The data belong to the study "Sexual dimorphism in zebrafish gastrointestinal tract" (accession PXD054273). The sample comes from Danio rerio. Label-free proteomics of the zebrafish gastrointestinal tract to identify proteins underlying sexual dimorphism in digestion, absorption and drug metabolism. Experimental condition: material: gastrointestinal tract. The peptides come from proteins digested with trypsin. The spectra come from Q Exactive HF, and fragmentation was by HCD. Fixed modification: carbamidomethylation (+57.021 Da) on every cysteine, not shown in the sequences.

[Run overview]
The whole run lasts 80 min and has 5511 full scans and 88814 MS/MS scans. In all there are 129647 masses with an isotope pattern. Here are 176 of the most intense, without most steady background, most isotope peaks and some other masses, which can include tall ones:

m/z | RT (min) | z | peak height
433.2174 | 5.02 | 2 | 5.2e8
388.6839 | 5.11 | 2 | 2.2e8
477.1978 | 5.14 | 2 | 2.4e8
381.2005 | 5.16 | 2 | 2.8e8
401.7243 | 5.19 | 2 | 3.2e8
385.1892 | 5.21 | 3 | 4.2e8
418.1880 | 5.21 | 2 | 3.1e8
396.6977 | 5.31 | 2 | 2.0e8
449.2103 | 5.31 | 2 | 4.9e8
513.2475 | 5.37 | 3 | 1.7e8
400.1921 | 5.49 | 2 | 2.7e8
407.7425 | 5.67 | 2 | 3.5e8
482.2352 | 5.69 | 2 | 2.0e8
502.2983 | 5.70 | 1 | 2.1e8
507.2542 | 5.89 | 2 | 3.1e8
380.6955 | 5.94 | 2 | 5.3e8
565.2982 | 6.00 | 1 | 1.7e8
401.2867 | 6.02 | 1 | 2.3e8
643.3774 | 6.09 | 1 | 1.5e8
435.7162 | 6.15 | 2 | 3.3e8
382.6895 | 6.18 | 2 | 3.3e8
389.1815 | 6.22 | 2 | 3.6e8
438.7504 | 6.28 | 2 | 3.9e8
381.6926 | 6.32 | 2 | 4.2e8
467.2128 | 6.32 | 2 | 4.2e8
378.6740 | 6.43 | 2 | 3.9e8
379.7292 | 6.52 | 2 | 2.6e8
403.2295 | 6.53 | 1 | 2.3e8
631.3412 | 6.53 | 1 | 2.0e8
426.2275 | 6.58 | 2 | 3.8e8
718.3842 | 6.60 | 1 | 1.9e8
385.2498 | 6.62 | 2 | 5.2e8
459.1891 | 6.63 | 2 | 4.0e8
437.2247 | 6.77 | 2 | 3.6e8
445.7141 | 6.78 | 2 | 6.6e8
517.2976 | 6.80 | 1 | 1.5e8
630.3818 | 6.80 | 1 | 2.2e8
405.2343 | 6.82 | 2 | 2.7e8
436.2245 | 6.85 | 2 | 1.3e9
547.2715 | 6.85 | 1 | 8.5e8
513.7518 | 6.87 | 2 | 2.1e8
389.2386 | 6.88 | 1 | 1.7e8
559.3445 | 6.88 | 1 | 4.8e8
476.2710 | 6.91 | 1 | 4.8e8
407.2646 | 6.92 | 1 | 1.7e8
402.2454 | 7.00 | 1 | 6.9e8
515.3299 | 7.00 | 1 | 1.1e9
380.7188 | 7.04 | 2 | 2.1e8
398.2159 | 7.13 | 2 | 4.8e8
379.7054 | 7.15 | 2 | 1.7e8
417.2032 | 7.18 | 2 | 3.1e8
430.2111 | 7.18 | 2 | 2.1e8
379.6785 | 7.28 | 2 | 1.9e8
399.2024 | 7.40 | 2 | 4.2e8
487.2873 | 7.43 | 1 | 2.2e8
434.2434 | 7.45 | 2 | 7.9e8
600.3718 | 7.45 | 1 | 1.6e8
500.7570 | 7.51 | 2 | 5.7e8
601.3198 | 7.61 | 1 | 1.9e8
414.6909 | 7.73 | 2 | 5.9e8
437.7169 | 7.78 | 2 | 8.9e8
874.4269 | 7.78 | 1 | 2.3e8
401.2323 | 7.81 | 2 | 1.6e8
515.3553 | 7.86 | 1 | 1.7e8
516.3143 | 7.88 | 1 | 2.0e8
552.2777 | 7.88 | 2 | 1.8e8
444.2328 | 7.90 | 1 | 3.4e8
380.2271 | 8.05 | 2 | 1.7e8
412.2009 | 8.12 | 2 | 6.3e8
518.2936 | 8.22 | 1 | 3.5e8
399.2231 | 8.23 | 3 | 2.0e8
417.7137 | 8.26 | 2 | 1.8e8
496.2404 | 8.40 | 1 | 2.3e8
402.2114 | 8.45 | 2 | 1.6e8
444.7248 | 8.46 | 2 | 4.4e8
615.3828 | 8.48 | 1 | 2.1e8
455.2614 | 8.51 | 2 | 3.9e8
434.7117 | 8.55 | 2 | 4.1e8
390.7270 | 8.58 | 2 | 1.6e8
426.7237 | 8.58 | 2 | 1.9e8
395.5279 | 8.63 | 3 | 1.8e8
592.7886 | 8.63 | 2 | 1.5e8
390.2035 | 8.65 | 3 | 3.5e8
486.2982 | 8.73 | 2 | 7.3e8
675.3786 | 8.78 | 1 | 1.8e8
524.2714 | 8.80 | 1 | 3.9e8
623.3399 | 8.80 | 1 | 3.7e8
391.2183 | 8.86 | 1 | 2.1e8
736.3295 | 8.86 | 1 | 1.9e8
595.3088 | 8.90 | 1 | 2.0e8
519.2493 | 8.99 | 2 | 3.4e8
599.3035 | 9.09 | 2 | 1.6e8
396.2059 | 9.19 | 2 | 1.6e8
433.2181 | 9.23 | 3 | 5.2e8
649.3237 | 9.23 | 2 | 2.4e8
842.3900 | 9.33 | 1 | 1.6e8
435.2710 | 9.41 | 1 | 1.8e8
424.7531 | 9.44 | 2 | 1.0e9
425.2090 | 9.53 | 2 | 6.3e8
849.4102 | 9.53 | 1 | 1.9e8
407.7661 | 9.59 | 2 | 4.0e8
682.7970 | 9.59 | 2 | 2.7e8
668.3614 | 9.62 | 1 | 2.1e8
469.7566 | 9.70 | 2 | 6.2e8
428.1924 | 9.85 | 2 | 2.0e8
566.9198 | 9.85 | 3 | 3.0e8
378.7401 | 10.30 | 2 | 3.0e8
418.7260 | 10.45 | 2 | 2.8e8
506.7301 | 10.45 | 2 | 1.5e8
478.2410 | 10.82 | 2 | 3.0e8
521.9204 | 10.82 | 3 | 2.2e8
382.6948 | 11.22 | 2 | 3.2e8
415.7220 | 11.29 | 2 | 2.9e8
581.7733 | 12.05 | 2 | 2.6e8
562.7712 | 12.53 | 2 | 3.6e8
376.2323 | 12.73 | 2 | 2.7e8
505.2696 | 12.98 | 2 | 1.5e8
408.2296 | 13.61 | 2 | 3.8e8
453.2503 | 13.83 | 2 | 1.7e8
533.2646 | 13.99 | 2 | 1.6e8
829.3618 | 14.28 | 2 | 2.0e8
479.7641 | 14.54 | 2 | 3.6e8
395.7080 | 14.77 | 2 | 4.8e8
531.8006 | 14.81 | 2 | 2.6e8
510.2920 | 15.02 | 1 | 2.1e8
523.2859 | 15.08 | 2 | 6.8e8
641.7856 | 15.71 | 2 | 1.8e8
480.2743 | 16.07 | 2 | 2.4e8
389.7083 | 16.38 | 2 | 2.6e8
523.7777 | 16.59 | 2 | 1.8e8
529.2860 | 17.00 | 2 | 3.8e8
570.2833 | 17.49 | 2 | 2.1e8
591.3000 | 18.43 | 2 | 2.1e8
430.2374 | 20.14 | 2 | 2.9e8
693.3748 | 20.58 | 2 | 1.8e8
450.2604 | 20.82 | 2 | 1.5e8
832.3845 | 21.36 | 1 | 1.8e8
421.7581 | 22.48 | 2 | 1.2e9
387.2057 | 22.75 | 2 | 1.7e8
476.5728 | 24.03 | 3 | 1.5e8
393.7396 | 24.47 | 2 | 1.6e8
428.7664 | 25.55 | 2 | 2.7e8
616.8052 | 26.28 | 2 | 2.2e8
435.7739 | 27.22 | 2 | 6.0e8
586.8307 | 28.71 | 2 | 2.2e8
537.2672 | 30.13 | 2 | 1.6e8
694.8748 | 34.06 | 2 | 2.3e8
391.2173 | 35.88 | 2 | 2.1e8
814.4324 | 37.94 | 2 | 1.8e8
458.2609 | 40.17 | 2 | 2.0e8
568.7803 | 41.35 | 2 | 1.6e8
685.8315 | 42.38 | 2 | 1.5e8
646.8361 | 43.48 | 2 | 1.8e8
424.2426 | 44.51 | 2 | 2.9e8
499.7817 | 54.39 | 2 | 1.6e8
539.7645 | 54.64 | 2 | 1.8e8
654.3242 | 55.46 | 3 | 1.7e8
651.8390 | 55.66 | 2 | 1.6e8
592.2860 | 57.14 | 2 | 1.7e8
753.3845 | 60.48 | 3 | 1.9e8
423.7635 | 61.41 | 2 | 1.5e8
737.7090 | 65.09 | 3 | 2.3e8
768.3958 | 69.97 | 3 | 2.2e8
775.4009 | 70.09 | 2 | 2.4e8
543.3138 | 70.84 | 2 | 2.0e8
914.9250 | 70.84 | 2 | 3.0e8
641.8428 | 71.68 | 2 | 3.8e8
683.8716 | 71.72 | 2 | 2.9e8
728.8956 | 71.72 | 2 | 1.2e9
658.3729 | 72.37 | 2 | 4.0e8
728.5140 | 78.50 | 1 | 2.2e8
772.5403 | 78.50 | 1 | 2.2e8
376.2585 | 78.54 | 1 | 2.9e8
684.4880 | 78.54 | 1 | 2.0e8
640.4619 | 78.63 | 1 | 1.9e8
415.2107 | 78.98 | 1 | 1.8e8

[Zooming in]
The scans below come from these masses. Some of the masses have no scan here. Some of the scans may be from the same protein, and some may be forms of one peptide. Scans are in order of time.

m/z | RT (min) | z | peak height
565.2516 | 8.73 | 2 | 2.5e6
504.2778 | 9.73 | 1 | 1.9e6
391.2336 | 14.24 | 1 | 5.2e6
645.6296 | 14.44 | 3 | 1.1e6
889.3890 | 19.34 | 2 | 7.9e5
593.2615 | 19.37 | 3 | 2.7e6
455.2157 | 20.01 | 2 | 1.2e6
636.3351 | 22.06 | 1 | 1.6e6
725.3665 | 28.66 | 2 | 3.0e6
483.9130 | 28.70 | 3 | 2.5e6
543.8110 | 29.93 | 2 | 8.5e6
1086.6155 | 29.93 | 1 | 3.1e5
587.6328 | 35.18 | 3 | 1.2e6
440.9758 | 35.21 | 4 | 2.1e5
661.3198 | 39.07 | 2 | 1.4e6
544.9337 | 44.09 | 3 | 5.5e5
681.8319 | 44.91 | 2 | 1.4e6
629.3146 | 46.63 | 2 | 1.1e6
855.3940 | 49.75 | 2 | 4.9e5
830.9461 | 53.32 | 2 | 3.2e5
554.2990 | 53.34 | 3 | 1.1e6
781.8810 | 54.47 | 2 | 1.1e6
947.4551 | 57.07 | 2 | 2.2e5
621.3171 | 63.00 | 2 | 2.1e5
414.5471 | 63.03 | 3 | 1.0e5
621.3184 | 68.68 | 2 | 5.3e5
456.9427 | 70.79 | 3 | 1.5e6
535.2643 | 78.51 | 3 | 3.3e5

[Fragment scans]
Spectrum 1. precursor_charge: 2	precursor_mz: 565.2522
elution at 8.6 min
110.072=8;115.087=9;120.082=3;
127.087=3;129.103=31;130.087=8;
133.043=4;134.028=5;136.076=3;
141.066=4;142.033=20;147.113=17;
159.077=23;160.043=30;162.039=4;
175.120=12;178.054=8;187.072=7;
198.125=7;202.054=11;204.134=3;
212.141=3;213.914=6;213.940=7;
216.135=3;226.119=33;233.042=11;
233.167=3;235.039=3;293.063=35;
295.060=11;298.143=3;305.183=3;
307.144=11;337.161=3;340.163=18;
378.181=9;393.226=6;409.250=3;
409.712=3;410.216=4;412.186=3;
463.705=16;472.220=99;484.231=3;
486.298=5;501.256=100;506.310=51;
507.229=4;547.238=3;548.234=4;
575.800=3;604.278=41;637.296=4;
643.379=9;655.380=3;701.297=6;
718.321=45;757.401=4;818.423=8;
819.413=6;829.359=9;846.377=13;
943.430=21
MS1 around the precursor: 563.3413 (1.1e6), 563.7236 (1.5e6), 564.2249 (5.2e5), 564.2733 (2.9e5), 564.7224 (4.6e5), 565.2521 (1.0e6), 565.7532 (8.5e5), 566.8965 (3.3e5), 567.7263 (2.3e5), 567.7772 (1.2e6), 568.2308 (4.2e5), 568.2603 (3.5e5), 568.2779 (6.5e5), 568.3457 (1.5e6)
Marked peaks: y1-H2O 129.103, y1-NH3 130.087, immonium C(cam) 133.043, y1 147.113, a2 159.077, b2 187.072, internal PEA 298.143, y2 307.144, internal PQN 340.163, y3 378.181, b4 412.186, y8-NH3²⁺ 463.705, y8²⁺ 472.220, y4 507.229, y5 604.278, internal PQNPEA 637.296, y6-NH3 701.297, y6 718.321, y7-NH3 829.359, y7 846.377, y8 943.430
Likeliest peptide: DAPQNPEACK
Estimated confidence: 99%

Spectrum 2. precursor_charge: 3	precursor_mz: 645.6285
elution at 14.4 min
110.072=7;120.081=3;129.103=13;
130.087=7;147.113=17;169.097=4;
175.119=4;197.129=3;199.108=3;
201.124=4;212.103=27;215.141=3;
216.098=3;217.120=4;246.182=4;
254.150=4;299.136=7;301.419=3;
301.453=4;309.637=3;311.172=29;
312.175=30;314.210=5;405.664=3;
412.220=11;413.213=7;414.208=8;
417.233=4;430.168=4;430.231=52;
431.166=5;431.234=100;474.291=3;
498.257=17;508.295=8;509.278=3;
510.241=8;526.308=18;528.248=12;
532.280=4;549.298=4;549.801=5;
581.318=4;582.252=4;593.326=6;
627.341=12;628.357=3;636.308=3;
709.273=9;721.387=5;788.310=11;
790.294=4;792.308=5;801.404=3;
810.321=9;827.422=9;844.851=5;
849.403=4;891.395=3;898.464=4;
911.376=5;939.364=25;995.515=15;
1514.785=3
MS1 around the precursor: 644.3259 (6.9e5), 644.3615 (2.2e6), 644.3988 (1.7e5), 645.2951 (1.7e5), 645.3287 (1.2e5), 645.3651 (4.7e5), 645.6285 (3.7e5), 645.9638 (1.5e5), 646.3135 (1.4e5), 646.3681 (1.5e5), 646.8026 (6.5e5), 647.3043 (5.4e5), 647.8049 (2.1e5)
Marked peaks: immonium H 110.072, y1-H2O 129.103, y1-NH3 130.087, y1 147.113, y2 246.182, b6²⁺ 405.664, y4 474.291, y9²⁺ 498.257, b5 709.273, b13²⁺ 788.310, b6-H2O 792.308, b6 810.321, y7 827.422, b14²⁺ 844.851, y8 898.464, b7 939.364, y9 995.515
Likeliest peptide: RYNCDTEPASHEDLVK isolated at M+1
Estimated confidence: 99%

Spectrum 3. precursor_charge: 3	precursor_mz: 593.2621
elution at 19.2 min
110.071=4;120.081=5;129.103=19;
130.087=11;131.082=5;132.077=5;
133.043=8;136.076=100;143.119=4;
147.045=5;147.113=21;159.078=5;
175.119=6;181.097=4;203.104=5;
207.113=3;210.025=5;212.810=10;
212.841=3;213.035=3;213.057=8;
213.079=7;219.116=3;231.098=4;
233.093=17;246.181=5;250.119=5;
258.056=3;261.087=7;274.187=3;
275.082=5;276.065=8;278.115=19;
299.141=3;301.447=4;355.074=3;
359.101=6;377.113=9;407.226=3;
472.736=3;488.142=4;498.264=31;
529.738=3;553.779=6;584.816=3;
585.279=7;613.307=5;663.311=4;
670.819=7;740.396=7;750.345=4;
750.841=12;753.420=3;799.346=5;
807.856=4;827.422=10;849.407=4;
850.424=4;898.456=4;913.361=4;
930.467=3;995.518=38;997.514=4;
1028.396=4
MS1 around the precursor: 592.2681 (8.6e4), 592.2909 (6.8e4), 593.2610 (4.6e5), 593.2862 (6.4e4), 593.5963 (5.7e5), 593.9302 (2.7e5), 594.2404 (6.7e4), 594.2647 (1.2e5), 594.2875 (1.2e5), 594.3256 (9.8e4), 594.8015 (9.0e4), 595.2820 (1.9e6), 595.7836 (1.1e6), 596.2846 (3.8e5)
Marked peaks: immonium H 110.071, y1-H2O 129.103, y1-NH3 130.087, internal AS-CO 131.082, immonium C(cam) 133.043, immonium Y 136.076, y1 147.113, internal AS 159.078, internal TE-CO 203.104, internal TE 231.098, y2 246.181, a2 250.119, b2-NH3 261.087, internal NC 275.082, internal CD 276.065, b2 278.115, internal CDT-H2O 359.101, internal CDT 377.113, y9²⁺ 498.264, y10-H2O²⁺ 553.779, y11²⁺ 613.307, y12²⁺ 670.819, y6 740.396, y13²⁺ 750.841, y14-NH3²⁺ 799.346, y14²⁺ 807.856, y7 827.422, y8 898.456, y9 995.518
Likeliest peptide: YNCDTEPASHEDLVK
Estimated confidence: 99%

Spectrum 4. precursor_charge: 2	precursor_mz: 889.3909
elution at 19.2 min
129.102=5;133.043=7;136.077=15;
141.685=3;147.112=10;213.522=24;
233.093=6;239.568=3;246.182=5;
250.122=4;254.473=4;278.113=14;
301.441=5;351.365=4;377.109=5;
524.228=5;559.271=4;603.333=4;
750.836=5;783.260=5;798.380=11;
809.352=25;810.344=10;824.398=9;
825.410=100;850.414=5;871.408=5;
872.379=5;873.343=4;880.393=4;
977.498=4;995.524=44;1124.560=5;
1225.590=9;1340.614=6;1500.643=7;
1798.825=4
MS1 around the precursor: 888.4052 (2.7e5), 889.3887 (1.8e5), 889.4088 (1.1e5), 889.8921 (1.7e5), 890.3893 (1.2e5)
The same neutral mass as scan 3, at another charge and at about the same time. Recurring here: scan 3's b2, y1, y2, y9 and y13²⁺.
Marked peaks: y1-H2O 129.102, immonium C(cam) 133.043, immonium Y 136.077, y1 147.112, y2 246.182, a2 250.122, b2 278.113, internal CDT 377.109, y5 603.333, y13²⁺ 750.836, b6 783.260, prec-H2O²⁺ 880.393, y9-H2O 977.498, y9 995.524, y10 1124.560, y11 1225.590, y12 1340.614, y13 1500.643
Likeliest peptide: YNCDTEPASHEDLVK
Estimated confidence: 99%

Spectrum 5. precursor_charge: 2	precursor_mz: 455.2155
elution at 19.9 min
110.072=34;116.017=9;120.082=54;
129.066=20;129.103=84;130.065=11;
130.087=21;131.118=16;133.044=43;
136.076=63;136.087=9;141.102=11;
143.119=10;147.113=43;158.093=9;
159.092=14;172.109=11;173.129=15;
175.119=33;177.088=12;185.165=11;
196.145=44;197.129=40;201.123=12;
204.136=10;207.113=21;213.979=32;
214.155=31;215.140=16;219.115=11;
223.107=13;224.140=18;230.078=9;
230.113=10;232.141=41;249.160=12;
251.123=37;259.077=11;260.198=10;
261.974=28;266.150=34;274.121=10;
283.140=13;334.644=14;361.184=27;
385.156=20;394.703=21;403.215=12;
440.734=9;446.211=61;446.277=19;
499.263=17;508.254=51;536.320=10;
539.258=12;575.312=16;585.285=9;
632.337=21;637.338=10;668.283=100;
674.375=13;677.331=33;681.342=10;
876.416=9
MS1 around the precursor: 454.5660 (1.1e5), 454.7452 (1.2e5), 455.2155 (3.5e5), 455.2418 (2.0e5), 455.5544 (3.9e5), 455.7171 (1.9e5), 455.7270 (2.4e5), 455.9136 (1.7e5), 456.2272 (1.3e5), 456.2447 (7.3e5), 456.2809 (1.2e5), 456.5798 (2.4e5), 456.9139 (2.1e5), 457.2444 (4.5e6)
Marked peaks: immonium F 120.082, immonium C(cam) 133.044, y1-NH3 158.093, y1 175.119, a2 214.155, b2-H2O 224.140, y2 232.141, y5²⁺ 334.644, y3 361.184, b3-NH3 385.156, prec-H2O²⁺ 446.211, y4 508.254, y5 668.283
Likeliest peptide: QICFEGR
Estimated confidence: 99%

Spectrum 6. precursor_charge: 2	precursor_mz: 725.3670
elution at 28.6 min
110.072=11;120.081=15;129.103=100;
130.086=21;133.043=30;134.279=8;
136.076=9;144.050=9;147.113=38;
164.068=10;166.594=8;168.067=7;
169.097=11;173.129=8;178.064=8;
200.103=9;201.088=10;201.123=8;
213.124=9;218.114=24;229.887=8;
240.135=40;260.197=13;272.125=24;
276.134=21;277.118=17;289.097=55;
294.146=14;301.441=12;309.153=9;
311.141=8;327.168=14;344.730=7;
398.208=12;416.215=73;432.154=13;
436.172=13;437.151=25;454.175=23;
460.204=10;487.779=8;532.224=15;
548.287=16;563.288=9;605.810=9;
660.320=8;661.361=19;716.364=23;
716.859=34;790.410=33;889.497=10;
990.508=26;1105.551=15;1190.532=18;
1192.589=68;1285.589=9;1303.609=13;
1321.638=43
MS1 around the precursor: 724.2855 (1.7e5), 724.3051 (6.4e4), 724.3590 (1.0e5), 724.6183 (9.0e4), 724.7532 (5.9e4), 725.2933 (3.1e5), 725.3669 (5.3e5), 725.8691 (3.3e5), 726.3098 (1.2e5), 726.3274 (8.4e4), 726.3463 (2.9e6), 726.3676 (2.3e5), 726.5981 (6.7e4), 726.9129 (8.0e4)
Marked peaks: y1-H2O 129.103, y1-NH3 130.086, immonium C(cam) 133.043, y1 147.113, b2-H2O 240.135, y2 260.197, internal CGA 289.097, b3-H2O 327.168, b4 460.204, y5 548.287, b6 660.320, y6 661.361, prec-H2O²⁺ 716.364, prec-NH3²⁺ 716.859, y7 790.410, y8 889.497, y10 1105.551, b11 1190.532, y11 1192.589, b12-H2O 1285.589, b12 1303.609, y12 1321.638
Likeliest peptide: KESDTVELCGALK
Estimated confidence: 99%

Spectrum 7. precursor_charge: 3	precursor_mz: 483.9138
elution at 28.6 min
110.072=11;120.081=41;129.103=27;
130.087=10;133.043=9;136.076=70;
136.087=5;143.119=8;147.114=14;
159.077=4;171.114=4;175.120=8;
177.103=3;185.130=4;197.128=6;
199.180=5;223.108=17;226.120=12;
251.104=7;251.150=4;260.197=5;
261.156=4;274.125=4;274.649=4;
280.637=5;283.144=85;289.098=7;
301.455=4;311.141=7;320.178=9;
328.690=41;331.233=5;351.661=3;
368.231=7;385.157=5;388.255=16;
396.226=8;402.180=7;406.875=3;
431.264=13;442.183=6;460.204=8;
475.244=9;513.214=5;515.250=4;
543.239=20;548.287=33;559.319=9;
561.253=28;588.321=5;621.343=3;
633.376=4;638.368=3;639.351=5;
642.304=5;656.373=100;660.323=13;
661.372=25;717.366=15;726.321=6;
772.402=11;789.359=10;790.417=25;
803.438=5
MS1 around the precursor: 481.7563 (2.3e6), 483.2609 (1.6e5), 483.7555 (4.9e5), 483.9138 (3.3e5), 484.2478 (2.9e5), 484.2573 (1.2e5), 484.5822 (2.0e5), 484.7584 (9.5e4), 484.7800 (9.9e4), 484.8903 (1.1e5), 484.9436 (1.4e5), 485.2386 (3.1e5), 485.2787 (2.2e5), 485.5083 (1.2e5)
The same neutral mass as scan 6, in a different charge state and at about the same time. Shared peaks include that scan's b4, b6, y1, y2, y5, y6 and y7.
Marked peaks: y1-H2O 129.103, y1-NH3 130.087, immonium C(cam) 133.043, y1 147.114, y2 260.197, y5²⁺ 274.649, internal CGA 289.098, y3 331.233, y4 388.255, internal LCGA 402.180, b4 460.204, b5-H2O 543.239, y5 548.287, b5 561.253, b6-H2O 642.304, b6 660.323, y6 661.372, y7-H2O 772.402, b7 789.359, y7 790.417
Likeliest peptide: KESDTVELCGALK
Estimated confidence: 99%

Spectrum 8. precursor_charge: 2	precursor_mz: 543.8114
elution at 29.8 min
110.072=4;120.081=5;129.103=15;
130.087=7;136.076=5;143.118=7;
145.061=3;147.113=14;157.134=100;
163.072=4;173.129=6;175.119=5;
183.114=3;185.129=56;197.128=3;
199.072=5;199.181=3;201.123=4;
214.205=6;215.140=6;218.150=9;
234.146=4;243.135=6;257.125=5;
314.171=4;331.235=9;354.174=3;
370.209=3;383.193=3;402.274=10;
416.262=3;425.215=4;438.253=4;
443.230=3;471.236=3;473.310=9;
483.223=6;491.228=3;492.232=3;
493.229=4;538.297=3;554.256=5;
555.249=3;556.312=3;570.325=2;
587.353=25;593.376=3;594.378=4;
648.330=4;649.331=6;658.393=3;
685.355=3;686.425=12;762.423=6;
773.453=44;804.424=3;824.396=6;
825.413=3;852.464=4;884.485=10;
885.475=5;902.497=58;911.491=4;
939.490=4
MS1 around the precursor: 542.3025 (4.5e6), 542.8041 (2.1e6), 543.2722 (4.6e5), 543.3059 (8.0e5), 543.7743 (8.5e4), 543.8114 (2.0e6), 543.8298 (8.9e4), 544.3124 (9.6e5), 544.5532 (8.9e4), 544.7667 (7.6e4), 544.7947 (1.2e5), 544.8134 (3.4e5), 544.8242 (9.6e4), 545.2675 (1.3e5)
Marked peaks: y1-H2O 129.103, y1-NH3 130.087, y1 147.113, a2 157.134, b2 185.129, y2-NH3 201.123, internal LE-CO 215.140, y2 218.150, internal LE 243.135, internal NAA 257.125, b3 314.171, y3 331.235, internal NAAL 370.209, b4-H2O 383.193, y4 402.274, y5 473.310, y6-NH3 570.325, y6 587.353, b7 685.355, y7 686.425, y8 773.453, y9-H2O 884.485, y9-NH3 885.475, y9 902.497
Likeliest peptide: ALESVNAALAK
Estimated confidence: 99%

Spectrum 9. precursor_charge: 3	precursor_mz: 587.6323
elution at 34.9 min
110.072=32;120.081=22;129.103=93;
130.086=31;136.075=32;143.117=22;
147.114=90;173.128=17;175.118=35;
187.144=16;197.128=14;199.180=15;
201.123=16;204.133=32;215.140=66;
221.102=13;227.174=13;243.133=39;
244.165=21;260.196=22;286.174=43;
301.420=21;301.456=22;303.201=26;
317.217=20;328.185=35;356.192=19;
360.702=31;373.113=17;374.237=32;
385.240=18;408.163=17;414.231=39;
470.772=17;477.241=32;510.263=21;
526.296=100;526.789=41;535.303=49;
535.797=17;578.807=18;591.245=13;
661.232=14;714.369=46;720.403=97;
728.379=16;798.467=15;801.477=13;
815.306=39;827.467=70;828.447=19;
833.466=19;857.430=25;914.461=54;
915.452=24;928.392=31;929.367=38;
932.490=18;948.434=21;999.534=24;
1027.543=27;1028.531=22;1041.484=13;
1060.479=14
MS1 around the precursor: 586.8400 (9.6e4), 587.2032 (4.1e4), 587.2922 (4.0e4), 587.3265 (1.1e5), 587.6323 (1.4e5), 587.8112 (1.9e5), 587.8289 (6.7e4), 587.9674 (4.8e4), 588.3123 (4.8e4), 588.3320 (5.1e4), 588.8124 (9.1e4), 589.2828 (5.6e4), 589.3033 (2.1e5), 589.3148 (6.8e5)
Marked peaks: immonium H 110.072, y1-H2O 129.103, y1-NH3 130.086, y1 147.114, y2 244.165, y6²⁺ 360.702, internal CPD 373.113, b7²⁺ 408.163, internal PLHE 477.241, y4 510.263, b5 661.232, y6 720.403, y13-NH3²⁺ 728.379, b7 815.306, b8 928.392, b9 1041.484
Likeliest peptide: KCPDCPGLLPLHEPK
Estimated confidence: 99%

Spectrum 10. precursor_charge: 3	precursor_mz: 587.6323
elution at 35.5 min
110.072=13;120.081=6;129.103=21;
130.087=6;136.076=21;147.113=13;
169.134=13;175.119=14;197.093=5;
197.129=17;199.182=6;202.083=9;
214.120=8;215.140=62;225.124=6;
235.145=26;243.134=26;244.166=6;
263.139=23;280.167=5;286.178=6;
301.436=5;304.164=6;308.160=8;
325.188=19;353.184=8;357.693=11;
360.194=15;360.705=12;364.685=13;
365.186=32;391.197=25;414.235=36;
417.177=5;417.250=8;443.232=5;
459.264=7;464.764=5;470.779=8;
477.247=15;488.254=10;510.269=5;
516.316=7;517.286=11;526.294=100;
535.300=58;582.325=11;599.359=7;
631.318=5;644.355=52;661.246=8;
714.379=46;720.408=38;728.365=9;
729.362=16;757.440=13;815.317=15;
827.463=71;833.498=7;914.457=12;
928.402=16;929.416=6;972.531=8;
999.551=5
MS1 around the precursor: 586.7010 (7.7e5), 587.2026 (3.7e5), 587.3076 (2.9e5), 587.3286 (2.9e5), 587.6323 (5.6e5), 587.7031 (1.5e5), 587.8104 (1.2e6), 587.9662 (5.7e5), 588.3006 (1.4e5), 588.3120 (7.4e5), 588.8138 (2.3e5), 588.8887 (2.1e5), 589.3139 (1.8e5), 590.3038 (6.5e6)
Same precursor as scan 9. The peaks in common include scan 9's b5, b7, b8, y1, y2, y4, y6 and y6²⁺.
Marked peaks: immonium H 110.072, y1-H2O 129.103, y1-NH3 130.087, y1 147.113, y2 244.166, y6²⁺ 360.705, y7²⁺ 417.250, y4 510.269, b5 661.246, y6 720.408, y13-NH3²⁺ 728.365, b7 815.317, y7 833.498, b8 928.402
Likeliest peptide: KCPDCPGLLPLHEPK
Estimated confidence: 90%

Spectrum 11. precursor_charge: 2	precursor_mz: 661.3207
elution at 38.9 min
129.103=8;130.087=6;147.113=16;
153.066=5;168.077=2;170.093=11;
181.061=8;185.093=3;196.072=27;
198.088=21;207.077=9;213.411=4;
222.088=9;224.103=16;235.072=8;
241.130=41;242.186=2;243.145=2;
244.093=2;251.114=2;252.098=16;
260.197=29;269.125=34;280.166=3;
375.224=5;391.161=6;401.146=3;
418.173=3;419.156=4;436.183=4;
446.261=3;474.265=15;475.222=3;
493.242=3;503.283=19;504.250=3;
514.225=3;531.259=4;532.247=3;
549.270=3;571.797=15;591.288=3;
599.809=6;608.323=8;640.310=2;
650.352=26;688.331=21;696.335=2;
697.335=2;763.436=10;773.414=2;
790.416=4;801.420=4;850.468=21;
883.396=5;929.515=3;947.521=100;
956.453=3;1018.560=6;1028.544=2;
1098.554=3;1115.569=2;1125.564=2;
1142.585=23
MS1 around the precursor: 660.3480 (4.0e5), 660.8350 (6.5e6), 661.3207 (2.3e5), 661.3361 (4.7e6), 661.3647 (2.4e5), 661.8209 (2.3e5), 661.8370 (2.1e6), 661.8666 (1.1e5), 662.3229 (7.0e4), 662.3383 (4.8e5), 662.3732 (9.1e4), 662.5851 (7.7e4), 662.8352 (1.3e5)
Compared with scan 6, the neutral mass is about 128.09 Da lighter. Shared peaks include that scan's y1, y2 and y7.
Marked peaks: y1-H2O 129.103, y1-NH3 130.087, y1 147.113, y2-H2O 242.186, y2 260.197, y5-NH3 531.259, y7 790.416
Likeliest peptide: ESDTVELCGALK
Estimated confidence: 90%

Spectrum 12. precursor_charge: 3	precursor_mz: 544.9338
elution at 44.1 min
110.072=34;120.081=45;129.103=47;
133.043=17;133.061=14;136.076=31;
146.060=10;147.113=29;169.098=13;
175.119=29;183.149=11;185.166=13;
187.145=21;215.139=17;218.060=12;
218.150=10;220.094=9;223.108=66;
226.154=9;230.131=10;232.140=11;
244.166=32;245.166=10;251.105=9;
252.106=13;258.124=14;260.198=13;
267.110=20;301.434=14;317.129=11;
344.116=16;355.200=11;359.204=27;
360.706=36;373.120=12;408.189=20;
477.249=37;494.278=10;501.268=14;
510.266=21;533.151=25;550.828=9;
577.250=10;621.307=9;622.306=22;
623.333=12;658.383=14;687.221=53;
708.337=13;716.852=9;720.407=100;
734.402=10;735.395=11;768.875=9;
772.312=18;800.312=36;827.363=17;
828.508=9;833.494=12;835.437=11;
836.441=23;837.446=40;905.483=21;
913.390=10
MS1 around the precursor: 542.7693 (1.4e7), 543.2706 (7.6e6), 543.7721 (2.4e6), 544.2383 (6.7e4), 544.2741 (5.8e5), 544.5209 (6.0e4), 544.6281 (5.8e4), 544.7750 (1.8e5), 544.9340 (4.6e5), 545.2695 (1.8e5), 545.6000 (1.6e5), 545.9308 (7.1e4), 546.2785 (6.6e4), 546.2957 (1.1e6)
Against scan 9, this peptide measures about 128.10 Da lighter. The peaks in common include that scan's y1, y2, y4, y6 and y6²⁺. Moved by the same mass: scan 9's b7 to 687.221 (b6 here), b8 to 800.312 (b7 here), b9 to 913.390 (b8 here).
Marked peaks: immonium H 110.072, y1-H2O 129.103, a1 133.043, y1 147.113, y2-H2O 226.154, y2 244.166, y3-H2O 355.200, y6²⁺ 360.706, b3 373.120, internal PLHE 477.249, y4 510.266, b4 533.151, y10²⁺ 550.828, b6 687.221, y6 720.407, a7 772.312, b7 800.312, y7 833.494, b8 913.390
Likeliest peptide: CPDCPGLLPLHEPK
Estimated confidence: 99%

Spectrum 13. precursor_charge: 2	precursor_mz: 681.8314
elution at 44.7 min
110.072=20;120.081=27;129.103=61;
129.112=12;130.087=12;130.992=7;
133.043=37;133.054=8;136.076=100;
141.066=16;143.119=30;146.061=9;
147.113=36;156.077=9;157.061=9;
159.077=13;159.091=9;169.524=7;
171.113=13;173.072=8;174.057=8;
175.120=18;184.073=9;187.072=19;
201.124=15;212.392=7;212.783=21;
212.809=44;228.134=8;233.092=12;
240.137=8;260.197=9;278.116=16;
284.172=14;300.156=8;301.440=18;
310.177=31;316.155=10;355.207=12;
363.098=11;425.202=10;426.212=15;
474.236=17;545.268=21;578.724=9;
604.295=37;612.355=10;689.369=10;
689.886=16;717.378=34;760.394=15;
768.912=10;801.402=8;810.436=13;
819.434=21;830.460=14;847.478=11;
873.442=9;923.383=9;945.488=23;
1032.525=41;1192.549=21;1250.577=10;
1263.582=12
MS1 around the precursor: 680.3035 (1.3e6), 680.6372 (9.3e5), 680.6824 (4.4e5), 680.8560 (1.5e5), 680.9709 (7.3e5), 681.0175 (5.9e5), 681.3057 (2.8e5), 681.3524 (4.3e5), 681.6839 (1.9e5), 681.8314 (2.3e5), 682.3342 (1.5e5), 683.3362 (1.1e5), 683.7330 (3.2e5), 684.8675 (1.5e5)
Marked peaks: y1-H2O 129.103, y1-NH3 130.087, immonium C(cam) 133.043, a2 143.119, y1 147.113, b2 171.113, y2 260.197, internal CSD 363.098, y5 604.295, y6 717.378, y7 830.460, y8 945.488, y9 1032.525, y10 1192.549, y11 1263.582
Likeliest peptide: VACSDLLNDDLK
Estimated confidence: 99%

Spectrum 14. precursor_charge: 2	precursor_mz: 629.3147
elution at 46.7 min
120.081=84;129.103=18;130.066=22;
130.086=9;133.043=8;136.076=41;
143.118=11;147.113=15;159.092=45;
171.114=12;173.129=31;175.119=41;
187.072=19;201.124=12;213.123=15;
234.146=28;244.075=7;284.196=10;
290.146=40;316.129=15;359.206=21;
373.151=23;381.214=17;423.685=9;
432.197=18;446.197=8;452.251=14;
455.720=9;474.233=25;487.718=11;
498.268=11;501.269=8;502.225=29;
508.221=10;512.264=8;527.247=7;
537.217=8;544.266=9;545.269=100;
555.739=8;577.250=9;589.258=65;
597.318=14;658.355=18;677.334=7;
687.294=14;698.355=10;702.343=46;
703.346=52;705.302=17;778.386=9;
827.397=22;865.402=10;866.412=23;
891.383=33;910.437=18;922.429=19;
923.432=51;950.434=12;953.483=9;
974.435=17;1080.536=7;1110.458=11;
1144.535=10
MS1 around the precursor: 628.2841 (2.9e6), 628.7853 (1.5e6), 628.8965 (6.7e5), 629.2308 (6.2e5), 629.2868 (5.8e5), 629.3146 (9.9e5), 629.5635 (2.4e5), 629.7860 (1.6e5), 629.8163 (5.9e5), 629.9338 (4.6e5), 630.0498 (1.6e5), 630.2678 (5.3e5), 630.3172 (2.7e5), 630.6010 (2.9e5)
Marked peaks: immonium F 120.081, y1-H2O 129.103, y1-NH3 130.086, a2 143.118, y1 147.113, b2 171.114, y2 234.146, b3 284.196, y3 381.214, y4 452.251, y8-CH4SO²⁺ 455.720, y8²⁺ 487.718, y9-CH4SO²⁺ 512.264, y9²⁺ 544.266, prec-CH4SO²⁺ 597.318, y6 698.355, y7 827.397, y8-CH4SO 910.437, y8 974.435, y10-CH4SO 1080.536, y10 1144.535
Likeliest peptide: LGLM(+15.99)EM(+15.99)VAFSK
Estimated confidence: 99%
Another precursor seems to contribute: EGFGYLSPDDR [z=2] - y1 175.119, b2 187.072, y2 290.146, y4 502.225, y5 589.258, y6 702.343, y7 865.402, y8 922.429

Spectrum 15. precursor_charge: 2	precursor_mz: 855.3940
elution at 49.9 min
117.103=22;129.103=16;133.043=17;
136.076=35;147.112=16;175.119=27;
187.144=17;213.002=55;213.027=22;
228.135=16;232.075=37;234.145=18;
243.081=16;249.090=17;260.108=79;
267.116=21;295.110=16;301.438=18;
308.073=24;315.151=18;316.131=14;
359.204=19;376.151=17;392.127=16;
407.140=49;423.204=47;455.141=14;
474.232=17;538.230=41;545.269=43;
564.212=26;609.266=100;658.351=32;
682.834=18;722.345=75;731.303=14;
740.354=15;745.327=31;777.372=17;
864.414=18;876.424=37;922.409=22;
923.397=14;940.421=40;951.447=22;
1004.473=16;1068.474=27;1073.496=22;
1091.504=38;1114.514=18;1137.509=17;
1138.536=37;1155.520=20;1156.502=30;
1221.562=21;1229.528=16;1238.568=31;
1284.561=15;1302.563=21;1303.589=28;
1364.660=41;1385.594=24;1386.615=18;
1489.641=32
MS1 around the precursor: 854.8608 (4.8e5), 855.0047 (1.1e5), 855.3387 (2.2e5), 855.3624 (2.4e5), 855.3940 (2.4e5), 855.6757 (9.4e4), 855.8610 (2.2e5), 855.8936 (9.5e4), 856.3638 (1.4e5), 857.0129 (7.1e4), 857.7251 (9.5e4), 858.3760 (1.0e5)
Marked peaks: y1-H2O 129.103, immonium C(cam) 133.043, y1 147.112, b2 232.075, y2 234.145, y13²⁺ 682.834, y13 1364.660
Likeliest peptide: ACNPESNTAGLDVFSK
Estimated confidence: 60%

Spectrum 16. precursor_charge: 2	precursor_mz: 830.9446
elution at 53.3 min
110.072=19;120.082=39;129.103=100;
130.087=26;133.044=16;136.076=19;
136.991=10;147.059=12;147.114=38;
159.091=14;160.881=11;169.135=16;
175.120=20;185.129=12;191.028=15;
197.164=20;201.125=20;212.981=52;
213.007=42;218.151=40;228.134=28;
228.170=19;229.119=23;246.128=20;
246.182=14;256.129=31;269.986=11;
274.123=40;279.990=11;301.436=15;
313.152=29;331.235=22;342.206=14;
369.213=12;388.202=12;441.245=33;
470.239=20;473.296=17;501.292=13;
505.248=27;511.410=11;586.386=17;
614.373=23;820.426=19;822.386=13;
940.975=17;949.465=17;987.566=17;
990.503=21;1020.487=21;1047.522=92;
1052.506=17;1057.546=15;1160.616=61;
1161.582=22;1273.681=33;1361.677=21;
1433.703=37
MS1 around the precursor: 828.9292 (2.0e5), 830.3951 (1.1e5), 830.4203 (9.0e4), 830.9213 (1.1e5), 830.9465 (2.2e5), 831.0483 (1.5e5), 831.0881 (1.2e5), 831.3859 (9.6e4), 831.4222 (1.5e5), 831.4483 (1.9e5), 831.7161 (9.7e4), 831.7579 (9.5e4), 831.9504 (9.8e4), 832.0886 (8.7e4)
Marked peaks: y1-H2O 129.103, y1-NH3 130.087, immonium C(cam) 133.044, y1 147.114, immonium W 159.091, y2-NH3 201.125, y2 218.151, b2 228.170, y3 331.235, b3 388.202, b4 501.292, b5 614.373, y10 990.503, y11 1047.522, y12 1160.616, y13 1273.681, y14 1433.703
Likeliest peptide: KVCIIGSGNWGSAIAK
Estimated confidence: 99%

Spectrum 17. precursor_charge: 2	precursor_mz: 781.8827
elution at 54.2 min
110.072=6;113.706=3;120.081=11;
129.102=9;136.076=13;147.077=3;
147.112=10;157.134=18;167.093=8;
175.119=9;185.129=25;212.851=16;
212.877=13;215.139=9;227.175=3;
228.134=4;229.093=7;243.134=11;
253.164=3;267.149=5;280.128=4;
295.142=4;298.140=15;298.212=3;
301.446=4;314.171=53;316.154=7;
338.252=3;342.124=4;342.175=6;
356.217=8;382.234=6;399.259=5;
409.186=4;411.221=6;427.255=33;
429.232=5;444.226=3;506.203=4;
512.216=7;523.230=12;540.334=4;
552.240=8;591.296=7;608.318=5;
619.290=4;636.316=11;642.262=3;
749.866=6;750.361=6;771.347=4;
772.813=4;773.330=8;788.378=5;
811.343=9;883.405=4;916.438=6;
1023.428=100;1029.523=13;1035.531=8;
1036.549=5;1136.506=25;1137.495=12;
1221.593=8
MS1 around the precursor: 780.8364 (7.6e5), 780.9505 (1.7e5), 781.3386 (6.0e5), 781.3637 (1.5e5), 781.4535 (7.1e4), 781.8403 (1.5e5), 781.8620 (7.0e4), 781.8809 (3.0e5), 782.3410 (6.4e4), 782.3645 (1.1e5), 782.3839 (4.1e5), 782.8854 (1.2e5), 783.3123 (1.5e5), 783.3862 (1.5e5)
Marked peaks: y1-H2O 129.102, y1 147.112, a2 157.134, b2 185.129, internal LE-CO 215.139, internal IL 227.175, internal LE 243.134, b3 314.171, internal LEI 356.217, a4 399.259, b4 427.255, y9²⁺ 512.216, b5 540.334, y5 552.240, y7 811.343, y9 1023.428, y10 1136.506
Likeliest peptide: ALEILPDCVCSSAK
Estimated confidence: 99%

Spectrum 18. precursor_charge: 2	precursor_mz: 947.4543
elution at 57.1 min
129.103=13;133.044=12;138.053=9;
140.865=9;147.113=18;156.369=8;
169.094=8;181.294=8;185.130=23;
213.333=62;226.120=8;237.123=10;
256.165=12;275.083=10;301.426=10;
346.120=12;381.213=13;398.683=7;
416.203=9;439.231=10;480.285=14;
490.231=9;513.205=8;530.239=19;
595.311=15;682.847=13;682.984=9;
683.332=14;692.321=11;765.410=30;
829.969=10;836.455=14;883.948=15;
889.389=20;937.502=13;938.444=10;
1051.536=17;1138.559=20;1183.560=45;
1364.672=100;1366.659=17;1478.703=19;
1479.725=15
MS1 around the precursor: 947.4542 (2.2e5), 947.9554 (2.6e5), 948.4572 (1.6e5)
Marked peaks: y1-H2O 129.103, immonium C(cam) 133.044, y1 147.113, b2 185.130, b3 256.165, internal CN 275.083, internal ACN 346.120, y3 381.213, b4 416.203, y4 480.285, b5-NH3 513.205, b5 530.239, y5 595.311, y13²⁺ 682.847, y7 765.410, y8 836.455, y9 937.502, prec-H2O²⁺ 938.444, y10 1051.536, y11 1138.559, y13 1364.672, y14 1478.703
Likeliest peptide: LAACNPESNTAGLDVFSK
Estimated confidence: 99%

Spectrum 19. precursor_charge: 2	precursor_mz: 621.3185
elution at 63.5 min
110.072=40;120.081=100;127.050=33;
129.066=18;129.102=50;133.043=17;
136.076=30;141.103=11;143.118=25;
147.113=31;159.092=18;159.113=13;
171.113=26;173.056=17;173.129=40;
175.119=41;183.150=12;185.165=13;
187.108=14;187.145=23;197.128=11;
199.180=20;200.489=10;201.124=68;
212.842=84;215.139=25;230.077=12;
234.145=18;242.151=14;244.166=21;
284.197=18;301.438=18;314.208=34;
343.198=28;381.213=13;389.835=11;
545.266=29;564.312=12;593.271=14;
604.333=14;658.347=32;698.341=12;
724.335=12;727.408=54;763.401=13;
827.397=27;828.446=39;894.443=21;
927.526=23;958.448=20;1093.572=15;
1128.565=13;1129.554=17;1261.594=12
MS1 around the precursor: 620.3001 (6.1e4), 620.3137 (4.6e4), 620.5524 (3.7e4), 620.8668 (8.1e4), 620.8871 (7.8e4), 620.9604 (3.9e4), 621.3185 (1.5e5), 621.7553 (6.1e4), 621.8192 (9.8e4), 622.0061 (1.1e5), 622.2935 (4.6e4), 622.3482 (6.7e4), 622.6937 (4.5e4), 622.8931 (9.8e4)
Relative to scan 14, this peptide measures about 15.99 Da lighter. Shared peaks include that scan's b2, b3, y1, y2, y3 and y7. Shifted by that mass: that scan's y8 to 958.448.
Marked peaks: immonium F 120.081, y1-H2O 129.102, a2 143.118, y1 147.113, b2 171.113, y2 234.145, b3 284.197, y3 381.213, y7-CH4SO 763.401, y7 827.397, y8-CH4SO 894.443, y8 958.448
Likeliest peptide: LGLMEM(+15.99)VAFSK
Estimated confidence: 98%

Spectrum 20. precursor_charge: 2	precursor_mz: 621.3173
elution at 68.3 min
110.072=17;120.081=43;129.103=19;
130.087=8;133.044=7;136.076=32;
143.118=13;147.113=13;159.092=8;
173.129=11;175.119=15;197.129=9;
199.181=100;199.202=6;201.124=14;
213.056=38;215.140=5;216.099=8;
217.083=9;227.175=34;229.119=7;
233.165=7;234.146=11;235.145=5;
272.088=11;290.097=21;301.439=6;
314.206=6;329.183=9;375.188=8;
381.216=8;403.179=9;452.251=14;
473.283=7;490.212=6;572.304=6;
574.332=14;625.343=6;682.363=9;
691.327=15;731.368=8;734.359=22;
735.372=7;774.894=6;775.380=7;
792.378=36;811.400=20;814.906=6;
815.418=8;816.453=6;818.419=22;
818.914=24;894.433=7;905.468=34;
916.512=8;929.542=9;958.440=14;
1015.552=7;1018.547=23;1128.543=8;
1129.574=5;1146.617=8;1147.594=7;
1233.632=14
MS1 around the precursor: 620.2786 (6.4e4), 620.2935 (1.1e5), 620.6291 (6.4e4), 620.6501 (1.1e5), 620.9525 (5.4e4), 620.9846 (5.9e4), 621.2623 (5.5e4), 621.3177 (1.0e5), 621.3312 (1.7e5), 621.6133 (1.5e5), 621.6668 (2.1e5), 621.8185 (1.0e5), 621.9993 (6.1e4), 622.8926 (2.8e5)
The same precursor as scan 19, but 5 min later. A modification may sit on another residue here, which would move the fragments between the two sites. Recurring here: that scan's y1, y2, y3 and y8.
Marked peaks: immonium F 120.081, y1-H2O 129.103, y1-NH3 130.087, a2 143.118, y1 147.113, y2 234.146, y3 381.216, y4 452.251, y6 682.363, b6 691.327, y7 811.400, y8 958.440, y10 1128.543
Likeliest peptide: LGLM(+15.99)EMVAFSK
Estimated confidence: 99%

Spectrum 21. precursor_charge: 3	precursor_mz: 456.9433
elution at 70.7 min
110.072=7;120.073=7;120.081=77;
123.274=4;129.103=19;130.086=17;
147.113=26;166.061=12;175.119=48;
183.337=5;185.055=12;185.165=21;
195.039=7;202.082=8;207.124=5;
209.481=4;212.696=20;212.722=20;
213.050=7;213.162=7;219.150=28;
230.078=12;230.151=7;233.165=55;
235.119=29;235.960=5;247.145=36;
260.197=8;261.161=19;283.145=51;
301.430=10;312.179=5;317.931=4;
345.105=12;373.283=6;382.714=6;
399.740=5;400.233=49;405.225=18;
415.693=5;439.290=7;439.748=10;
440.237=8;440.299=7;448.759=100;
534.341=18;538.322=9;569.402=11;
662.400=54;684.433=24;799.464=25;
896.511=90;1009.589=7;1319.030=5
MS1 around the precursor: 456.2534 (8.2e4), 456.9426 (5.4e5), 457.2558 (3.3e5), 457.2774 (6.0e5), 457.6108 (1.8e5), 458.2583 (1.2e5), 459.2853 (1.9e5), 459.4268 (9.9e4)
Marked peaks: immonium H 110.072, immonium F 120.081, y1 175.119, internal VI-CO 185.165, internal PH-CO 207.124, internal VI 213.162, internal FV-CO 219.150, a2 233.165, internal PH 235.119, internal FV 247.145, b2 261.161, y6²⁺ 400.233, y7²⁺ 448.759, y4 534.341, y5 662.400, y6 799.464, y7 896.511, y8 1009.589
Likeliest peptide: IFVIPHQFIVR
Estimated confidence: 99%

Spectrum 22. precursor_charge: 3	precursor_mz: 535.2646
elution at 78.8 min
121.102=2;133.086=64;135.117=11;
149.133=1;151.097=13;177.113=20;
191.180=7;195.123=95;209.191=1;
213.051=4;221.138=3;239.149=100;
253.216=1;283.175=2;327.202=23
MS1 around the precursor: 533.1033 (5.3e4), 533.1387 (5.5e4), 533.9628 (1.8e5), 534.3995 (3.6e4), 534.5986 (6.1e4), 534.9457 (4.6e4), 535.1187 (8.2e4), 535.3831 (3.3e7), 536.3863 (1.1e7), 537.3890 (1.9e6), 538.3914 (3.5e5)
Marked peaks: none
Likeliest peptide: none found

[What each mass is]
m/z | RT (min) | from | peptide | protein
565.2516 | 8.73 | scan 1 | DAPQNPEACK | ahsg1
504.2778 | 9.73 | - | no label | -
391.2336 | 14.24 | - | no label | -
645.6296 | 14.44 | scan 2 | RYNCDTEPASHEDLVK isolated at M+1 | ahsg1
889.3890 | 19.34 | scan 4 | YNCDTEPASHEDLVK | ahsg1
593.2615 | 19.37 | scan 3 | YNCDTEPASHEDLVK | ahsg1
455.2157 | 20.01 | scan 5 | QICFEGR | gpd1c
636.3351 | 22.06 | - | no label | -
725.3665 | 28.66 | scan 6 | KESDTVELCGALK | gpd1c
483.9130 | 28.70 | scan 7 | KESDTVELCGALK | gpd1c
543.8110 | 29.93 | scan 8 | ALESVNAALAK | ahsg1
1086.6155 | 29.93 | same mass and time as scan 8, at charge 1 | ALESVNAALAK | ahsg1
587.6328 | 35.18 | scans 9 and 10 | KCPDCPGLLPLHEPK | ahsg1
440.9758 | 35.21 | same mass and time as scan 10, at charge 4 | KCPDCPGLLPLHEPK | ahsg1
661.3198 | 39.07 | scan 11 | ESDTVELCGALK | gpd1c
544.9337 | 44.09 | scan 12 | CPDCPGLLPLHEPK | ahsg1
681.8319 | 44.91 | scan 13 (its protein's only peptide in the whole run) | VACSDLLNDDLK | lyz (rests on one peptide)
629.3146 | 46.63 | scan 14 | LGLM(+15.99)EM(+15.99)VAFSK | gpd1c
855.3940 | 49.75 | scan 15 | ACNPESNTAGLDVFSK (uncertain) | clic1, if the peptide is right
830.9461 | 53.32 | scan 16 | KVCIIGSGNWGSAIAK | gpd1c
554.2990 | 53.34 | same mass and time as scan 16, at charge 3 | KVCIIGSGNWGSAIAK | gpd1c
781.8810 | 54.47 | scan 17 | ALEILPDCVCSSAK | cct8
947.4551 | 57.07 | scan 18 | LAACNPESNTAGLDVFSK | clic1
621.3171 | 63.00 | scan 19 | LGLMEM(+15.99)VAFSK | gpd1c
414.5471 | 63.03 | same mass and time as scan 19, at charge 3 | LGLMEM(+15.99)VAFSK | gpd1c
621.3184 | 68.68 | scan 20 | LGLM(+15.99)EMVAFSK | gpd1c
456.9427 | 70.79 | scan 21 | IFVIPHQFIVR | gpd1c
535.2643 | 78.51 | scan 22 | no label | -

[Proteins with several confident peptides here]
- Scans 1, 2, 3, 4, 8, 9, 10 and 12: 6 peptides of Alpha-2-HS-glycoprotein 1 precursor (ahsg1, A0A8M1PKY8). These scans cover residues 125-166 and 211-220 of its 455 residues.
- Scans 5, 6, 7, 11, 14, 16, 19, 20 and 21: 6 peptides of Glycerol-3-phosphate dehydrogenase [NAD(+)] (gpd1c, Q7T3H5). These scans cover residues 5-20, 90-100, 192-204, 230-240 and 327-333 of its 349 residues.